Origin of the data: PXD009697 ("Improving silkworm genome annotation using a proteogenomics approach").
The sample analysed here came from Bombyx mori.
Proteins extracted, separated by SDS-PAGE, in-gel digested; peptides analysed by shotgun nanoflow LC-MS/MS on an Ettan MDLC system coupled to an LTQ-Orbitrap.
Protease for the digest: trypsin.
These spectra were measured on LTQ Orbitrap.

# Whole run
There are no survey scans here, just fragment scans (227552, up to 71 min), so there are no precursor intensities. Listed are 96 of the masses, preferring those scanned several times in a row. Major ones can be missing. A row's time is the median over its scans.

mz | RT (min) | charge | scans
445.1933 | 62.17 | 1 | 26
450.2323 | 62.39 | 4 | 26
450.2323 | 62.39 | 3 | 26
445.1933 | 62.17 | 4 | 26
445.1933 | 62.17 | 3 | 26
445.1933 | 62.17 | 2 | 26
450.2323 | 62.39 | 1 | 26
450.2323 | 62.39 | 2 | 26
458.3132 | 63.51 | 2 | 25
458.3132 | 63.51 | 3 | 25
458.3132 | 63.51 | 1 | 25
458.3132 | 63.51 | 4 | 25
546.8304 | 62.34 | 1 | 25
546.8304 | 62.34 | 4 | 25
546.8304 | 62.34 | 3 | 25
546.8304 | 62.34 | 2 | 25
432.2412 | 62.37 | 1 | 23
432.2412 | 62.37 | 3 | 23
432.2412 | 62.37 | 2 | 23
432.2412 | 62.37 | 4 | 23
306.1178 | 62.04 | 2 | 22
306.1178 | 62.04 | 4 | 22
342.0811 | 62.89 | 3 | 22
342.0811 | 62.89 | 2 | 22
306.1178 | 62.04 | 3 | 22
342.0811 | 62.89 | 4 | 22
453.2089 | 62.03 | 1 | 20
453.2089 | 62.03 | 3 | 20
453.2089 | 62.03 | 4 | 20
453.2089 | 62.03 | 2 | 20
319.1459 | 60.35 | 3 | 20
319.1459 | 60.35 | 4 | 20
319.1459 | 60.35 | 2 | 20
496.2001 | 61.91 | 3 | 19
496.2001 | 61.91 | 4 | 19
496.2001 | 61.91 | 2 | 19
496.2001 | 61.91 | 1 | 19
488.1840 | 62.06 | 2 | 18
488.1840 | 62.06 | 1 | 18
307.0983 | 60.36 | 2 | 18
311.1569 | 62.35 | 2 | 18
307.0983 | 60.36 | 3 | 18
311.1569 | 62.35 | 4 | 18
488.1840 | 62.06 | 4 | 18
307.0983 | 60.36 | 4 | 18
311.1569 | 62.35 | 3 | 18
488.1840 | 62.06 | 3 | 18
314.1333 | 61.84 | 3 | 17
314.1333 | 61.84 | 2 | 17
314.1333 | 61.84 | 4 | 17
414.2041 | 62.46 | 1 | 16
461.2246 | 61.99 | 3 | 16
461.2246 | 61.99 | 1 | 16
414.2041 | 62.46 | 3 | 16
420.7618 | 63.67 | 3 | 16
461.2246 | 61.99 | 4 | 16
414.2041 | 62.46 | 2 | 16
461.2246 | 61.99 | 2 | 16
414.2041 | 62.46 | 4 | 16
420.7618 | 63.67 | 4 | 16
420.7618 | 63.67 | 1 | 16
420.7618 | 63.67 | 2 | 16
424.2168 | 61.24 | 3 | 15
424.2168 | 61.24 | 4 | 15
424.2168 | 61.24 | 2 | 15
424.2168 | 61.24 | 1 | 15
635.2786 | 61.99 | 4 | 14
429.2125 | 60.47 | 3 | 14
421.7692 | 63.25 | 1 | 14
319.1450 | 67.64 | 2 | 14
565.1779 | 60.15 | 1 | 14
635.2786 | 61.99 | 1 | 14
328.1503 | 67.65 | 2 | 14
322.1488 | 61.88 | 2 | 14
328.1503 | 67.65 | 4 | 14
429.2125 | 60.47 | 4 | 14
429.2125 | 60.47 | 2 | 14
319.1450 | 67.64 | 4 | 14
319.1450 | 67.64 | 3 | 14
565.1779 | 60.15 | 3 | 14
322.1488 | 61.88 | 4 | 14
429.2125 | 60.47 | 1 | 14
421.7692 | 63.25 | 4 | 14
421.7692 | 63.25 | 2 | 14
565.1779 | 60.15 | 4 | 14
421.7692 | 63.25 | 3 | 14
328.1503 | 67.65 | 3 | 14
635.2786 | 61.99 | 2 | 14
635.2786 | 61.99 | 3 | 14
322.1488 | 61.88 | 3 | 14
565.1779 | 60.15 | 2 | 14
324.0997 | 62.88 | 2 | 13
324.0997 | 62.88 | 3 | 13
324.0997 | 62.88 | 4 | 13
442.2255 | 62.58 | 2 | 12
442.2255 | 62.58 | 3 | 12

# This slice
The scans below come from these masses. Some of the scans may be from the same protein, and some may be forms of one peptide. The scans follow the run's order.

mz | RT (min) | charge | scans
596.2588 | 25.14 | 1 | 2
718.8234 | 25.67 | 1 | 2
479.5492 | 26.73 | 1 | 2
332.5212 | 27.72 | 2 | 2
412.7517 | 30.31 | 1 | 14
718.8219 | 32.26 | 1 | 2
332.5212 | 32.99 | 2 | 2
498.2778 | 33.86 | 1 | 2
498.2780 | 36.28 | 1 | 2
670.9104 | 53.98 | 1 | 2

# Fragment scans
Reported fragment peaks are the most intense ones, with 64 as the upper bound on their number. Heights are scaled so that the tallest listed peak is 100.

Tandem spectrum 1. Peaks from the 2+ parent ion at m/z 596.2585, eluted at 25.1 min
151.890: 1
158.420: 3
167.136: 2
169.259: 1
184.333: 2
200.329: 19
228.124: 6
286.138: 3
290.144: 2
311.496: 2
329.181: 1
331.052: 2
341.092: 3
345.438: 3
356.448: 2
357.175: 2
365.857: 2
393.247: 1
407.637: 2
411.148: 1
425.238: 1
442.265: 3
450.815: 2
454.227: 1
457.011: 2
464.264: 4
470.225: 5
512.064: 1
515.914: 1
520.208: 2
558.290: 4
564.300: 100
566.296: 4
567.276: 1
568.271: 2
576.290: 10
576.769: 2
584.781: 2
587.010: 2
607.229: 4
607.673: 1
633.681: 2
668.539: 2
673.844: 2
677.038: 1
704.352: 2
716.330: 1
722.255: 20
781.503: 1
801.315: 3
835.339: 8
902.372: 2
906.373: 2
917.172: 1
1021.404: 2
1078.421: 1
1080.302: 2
Explained peaks: 290.144 [y2]; 607.229 [y5]; 722.255 [y6]; 835.339 [y7]; 906.373 [y8]; 1021.404 [y9]; 1078.421 [y10]; 286.138 [b3]; 357.175 [b4]; 902.372 [b9]; 567.276 [b6-18]; 329.181 [a4]
Likeliest peptide: LGDALDSDN[+0.9840]DR, 0.95
Source protein: BmLSP-T (BmLSP-T, Q75RW3)

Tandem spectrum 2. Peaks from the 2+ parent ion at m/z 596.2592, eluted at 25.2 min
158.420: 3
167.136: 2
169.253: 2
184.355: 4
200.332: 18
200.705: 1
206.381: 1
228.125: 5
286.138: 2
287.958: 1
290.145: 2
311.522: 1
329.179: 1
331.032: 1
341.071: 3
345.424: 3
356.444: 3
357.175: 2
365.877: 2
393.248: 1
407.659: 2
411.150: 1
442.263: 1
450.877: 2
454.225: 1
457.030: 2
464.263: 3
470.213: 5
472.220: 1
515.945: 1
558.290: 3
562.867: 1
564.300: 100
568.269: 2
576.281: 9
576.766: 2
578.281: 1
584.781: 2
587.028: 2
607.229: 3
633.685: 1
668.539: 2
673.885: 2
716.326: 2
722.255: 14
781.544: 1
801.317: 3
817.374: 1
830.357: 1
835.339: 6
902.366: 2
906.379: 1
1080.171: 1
The same precursor as scan 1 and at about the same time. The peaks in common include that scan's b3, b4, b9, y2, y5, y6, y7 and y8.
Explained peaks: 290.145 [y2]; 607.229 [y5]; 722.255 [y6]; 835.339 [y7]; 906.379 [y8]; 286.138 [b3]; 357.175 [b4]; 902.366 [b9]; 329.179 [a4]
Likeliest peptide: LGDALDSDN[+0.9840]DR, 0.80
Source protein: BmLSP-T (BmLSP-T, Q75RW3), if the peptide is right

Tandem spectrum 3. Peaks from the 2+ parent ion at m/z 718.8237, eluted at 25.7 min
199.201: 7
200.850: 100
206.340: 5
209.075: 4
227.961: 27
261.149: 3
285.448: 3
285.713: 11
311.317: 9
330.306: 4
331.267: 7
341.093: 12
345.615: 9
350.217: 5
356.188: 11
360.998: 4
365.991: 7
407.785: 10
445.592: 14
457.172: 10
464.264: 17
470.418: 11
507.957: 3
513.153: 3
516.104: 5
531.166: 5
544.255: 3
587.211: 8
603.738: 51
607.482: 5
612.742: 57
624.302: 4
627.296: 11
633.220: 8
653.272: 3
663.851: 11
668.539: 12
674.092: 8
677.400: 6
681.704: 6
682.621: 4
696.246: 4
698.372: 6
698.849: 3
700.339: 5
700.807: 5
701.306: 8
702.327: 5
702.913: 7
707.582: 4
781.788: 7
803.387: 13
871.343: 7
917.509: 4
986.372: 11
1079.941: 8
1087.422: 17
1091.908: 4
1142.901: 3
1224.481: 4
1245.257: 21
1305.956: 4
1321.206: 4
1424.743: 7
Explained peaks: 871.343 [y7]; 986.372 [y8]; 1087.422 [y9]; 1224.481 [y10]; 612.742 [y10^2]; 350.217 [b3]; 603.738 [y10-18^2]; 653.272 [y11-18^2]
Likeliest peptide: LVHTDFSEEAC[+58.0055]K, 0.90
Source protein: Bombyrin (Q95P97)

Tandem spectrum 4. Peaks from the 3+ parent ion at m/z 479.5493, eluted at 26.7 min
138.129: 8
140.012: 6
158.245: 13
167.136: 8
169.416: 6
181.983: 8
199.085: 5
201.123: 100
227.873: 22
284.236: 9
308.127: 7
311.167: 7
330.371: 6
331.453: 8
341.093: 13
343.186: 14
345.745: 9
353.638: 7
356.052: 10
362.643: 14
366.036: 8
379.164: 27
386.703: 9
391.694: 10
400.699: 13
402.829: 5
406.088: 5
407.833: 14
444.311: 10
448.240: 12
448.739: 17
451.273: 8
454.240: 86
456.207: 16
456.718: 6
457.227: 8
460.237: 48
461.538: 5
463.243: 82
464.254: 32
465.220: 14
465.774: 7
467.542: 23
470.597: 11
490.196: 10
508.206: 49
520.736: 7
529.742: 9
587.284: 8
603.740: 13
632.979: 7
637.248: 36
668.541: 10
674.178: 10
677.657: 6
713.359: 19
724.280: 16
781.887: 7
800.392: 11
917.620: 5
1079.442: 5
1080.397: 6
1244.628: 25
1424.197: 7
Explained peaks: 308.127 [y2]; 379.164 [y3]; 508.206 [y4]; 637.248 [y5]; 724.280 [y6]; 362.643 [y6^2]; 713.359 [b6]; 800.392 [b7]; 400.699 [b7^2]; 465.220 [b8^2]; 529.742 [b9^2]; 490.196 [y4-18]; 353.638 [y6-18^2]; 603.740 [y10-18^2]; 391.694 [b7-18^2]; 520.736 [b9-18^2]
Likeliest peptide: LVHTDFSEEAC[+58.0055]K, 0.90
Source protein: Bombyrin (Q95P97)

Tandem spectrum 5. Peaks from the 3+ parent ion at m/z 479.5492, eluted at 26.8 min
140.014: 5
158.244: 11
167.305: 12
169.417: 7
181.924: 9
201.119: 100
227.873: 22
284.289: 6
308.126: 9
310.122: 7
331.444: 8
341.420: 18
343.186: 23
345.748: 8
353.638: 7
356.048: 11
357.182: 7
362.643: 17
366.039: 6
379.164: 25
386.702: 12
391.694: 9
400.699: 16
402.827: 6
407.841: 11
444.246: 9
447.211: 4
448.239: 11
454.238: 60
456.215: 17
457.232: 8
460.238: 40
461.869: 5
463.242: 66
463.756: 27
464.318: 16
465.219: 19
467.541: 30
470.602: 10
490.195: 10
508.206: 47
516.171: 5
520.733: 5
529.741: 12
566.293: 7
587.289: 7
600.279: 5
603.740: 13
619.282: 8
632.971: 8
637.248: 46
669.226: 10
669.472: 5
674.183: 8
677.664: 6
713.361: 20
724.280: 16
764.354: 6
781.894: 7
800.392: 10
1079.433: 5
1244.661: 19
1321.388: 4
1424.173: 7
Same precursor as scan 4 and at about the same time. The peaks in common include that scan's b8^2, b9^2, y2, y3, y4, y5, y6 and y6^2.
Explained peaks: 308.126 [y2]; 379.164 [y3]; 508.206 [y4]; 637.248 [y5]; 724.280 [y6]; 362.643 [y6^2]; 566.293 [b5]; 713.361 [b6]; 357.182 [b6^2]; 800.392 [b7]; 400.699 [b7^2]; 465.219 [b8^2]; 529.741 [b9^2]; 490.195 [y4-18]; 310.122 [y5-18^2]; 353.638 [y6-18^2]; 603.740 [y10-18^2]; 391.694 [b7-18^2]; 456.215 [b8-18^2]; 520.733 [b9-18^2]
Likeliest peptide: LVHTDFSEEAC[+58.0055]K, 0.90
Source protein: Bombyrin (Q95P97)

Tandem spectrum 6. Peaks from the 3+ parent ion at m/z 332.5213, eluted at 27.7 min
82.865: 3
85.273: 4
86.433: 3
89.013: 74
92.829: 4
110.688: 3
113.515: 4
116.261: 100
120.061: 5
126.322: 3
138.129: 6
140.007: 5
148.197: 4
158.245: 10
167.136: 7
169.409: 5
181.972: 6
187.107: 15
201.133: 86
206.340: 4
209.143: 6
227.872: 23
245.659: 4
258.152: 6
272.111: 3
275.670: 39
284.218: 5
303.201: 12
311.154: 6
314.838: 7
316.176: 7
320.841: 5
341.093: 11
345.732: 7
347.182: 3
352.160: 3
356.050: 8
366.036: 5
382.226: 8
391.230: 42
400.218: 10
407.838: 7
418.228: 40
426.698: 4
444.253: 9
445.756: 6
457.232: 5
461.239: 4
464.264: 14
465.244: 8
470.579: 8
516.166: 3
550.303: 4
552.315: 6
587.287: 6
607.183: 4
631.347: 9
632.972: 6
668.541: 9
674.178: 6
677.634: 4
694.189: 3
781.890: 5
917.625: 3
Explained peaks: 303.201 [y3]; 418.228 [y4]; 391.230 [y7^2]; 352.160 [b3]; 465.244 [b4]; 347.182 [b6^2]; 400.218 [y4-18]; 382.226 [y7-18^2]; 187.107 [a2]
Likeliest peptide: N[+0.9840]VHIIDGVK, 0.95
Source protein: Bombyrin (Q95P97)

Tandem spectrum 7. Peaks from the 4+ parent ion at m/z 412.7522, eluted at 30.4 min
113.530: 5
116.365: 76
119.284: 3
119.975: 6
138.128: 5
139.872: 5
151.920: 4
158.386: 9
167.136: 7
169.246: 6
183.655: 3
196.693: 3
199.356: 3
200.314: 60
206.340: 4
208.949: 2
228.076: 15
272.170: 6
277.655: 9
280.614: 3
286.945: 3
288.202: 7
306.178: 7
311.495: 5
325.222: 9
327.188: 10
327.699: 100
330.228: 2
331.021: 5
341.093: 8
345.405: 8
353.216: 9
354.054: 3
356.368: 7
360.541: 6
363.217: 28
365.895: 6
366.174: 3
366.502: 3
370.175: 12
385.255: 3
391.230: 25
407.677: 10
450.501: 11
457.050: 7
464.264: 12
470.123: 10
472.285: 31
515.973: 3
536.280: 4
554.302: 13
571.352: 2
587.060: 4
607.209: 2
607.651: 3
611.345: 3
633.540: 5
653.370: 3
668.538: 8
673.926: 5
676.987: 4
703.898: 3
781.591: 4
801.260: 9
Explained peaks: no ion series assigned
Likeliest peptide: no reliable match

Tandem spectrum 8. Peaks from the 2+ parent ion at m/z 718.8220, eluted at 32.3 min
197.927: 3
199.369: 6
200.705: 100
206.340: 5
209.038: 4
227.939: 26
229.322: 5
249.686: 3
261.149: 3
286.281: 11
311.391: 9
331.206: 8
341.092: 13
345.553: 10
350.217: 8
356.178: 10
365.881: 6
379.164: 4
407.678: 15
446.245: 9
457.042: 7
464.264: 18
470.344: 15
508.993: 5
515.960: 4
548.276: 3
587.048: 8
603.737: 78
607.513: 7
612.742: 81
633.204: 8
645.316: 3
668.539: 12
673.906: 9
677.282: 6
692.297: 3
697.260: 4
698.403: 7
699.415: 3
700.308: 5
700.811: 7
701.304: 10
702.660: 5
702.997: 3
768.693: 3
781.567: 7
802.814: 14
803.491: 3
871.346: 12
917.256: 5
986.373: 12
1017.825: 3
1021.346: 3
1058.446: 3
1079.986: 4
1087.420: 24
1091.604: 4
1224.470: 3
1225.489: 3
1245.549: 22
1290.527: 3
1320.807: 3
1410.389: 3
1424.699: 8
The same precursor as scan 3, but 7 min later. Shared peaks include scan 3's b3, y7, y8, y9, y10 and y10^2.
Explained peaks: 379.164 [y3]; 871.346 [y7]; 986.373 [y8]; 1087.420 [y9]; 1224.470 [y10]; 612.742 [y10^2]; 350.217 [b3]; 1290.527 [b11]; 603.737 [y10-18^2]; 548.276 [b5-18]
Likeliest peptide: LVHTDFSEEAC[+58.0055]K, 0.90
Source protein: Bombyrin (Q95P97)

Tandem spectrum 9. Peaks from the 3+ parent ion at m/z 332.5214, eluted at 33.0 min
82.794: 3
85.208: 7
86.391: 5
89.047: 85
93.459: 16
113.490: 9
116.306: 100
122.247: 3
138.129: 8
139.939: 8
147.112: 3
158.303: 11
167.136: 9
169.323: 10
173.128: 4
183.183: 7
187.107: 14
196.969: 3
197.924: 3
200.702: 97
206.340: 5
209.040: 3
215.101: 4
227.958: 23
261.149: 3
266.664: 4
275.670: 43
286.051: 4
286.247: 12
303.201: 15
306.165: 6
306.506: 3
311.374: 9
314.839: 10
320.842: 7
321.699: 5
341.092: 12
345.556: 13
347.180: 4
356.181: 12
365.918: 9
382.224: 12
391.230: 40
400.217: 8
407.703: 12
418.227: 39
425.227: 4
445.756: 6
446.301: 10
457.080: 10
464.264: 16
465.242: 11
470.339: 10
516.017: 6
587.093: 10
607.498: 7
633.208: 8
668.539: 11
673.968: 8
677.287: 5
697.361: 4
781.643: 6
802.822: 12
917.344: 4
The same precursor as scan 6, but 5 min later. The peaks in common include that scan's b4, b6^2, y3, y4 and y7^2.
Explained peaks: 147.112 [y1]; 303.201 [y3]; 418.227 [y4]; 391.230 [y7^2]; 215.101 [b2]; 465.242 [b4]; 347.180 [b6^2]; 425.227 [b8^2]; 400.217 [y4-18]; 382.224 [y7-18^2]; 187.107 [a2]
Likeliest peptide: N[+0.9840]VHIIDGVK, 0.95
Source protein: Bombyrin (Q95P97)

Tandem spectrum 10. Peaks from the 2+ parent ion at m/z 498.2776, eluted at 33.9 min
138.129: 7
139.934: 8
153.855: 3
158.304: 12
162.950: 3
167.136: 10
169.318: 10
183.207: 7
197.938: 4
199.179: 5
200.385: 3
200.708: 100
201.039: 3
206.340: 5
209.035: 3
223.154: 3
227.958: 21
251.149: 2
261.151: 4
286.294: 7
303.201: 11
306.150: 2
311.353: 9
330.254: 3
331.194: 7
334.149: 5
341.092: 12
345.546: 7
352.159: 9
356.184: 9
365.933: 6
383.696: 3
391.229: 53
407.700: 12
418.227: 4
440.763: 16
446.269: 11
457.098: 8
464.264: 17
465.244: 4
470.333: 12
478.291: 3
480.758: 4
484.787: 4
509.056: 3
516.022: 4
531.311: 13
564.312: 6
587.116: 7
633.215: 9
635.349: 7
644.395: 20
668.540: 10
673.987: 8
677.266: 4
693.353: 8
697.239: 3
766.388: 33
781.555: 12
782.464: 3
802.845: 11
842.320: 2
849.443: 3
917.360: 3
Same neutral mass as scan 6, in a different charge state, but 6 min later. Recurring here: that scan's b3, b4, y3, y4 and y7^2.
Explained peaks: 303.201 [y3]; 418.227 [y4]; 531.311 [y5]; 644.395 [y6]; 391.229 [y7^2]; 440.763 [y8^2]; 352.159 [b3]; 465.244 [b4]; 693.353 [b6]; 849.443 [b8]; 334.149 [b3-18]
Likeliest peptide: N[+0.9840]VHIIDGVK, 0.99
Source protein: Bombyrin (Q95P97)

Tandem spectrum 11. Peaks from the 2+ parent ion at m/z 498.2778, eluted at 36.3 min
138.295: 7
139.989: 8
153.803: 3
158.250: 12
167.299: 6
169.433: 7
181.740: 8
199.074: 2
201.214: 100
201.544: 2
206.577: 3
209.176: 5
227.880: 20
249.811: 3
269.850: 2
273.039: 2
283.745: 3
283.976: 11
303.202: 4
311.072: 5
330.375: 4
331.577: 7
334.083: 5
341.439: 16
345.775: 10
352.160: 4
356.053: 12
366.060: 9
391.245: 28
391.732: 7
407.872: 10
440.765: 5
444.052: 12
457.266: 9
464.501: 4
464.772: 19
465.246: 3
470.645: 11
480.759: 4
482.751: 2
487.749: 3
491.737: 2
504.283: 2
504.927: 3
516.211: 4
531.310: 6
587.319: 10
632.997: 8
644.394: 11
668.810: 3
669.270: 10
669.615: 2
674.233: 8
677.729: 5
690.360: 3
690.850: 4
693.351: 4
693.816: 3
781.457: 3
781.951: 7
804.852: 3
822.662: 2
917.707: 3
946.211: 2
Same precursor as scan 10, but 2 min later. Recurring here: that scan's b3, b4, b6, y3, y5, y6 and y8^2.
Explained peaks: 303.202 [y3]; 531.310 [y5]; 644.394 [y6]; 781.457 [y7]; 440.765 [y8^2]; 352.160 [b3]; 465.246 [b4]; 693.351 [b6]
Likeliest peptide: N[+0.9840]VHIIDGVK, 0.70
Source protein: Bombyrin (Q95P97), if the peptide is right

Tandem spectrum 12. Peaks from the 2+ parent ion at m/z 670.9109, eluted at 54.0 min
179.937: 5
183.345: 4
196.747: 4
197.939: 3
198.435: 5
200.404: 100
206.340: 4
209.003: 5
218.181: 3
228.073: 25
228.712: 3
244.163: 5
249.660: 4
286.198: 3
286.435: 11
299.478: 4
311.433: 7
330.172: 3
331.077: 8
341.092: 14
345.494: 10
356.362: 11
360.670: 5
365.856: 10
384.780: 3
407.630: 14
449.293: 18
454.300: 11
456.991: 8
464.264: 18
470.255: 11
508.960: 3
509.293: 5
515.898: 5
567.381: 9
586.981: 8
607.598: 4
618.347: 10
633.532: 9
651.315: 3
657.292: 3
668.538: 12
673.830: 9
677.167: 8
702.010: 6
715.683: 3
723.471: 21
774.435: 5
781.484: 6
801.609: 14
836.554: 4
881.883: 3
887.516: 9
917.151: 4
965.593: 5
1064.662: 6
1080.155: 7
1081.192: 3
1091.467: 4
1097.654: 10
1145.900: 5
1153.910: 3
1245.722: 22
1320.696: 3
Explained peaks: 244.163 [y2]; 454.300 [y4]; 567.381 [y5]; 723.471 [y7]; 836.554 [y8]; 965.593 [y9]; 1064.662 [y10]; 618.347 [b5]; 774.435 [b7]; 887.516 [b8]; 1097.654 [b10]
Likeliest peptide: YLVELGVIPIPK, 0.99
Source protein: Aldo-keto reductase (101746802, H9IVT6)

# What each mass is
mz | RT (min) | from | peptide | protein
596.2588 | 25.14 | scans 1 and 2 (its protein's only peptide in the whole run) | LGDALDSDN[+0.9840]DR | BmLSP-T (rests on one peptide)
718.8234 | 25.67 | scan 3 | LVHTDFSEEAC[+58.0055]K | Bombyrin (Q95P97)
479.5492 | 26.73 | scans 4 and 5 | LVHTDFSEEAC[+58.0055]K | Bombyrin (Q95P97)
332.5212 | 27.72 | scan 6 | N[+0.9840]VHIIDGVK | Bombyrin (Q95P97)
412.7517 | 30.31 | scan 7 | unassigned | -
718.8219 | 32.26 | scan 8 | LVHTDFSEEAC[+58.0055]K | Bombyrin (Q95P97)
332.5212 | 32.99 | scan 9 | N[+0.9840]VHIIDGVK | Bombyrin (Q95P97)
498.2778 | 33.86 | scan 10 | N[+0.9840]VHIIDGVK | Bombyrin (Q95P97)
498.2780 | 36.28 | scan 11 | N[+0.9840]VHIIDGVK (uncertain) | Bombyrin (Q95P97), if the peptide is right
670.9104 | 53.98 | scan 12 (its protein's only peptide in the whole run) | YLVELGVIPIPK | Aldo-keto reductase (H9IVT6) (rests on one peptide)

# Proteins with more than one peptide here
- Scans 3, 4, 5, 6, 8, 9 and 10: 2 peptides of Bombyrin (Q95P97). These scans cover residues 73-81 and 177-188 of its 201 residues. Scan 11 may belong here too.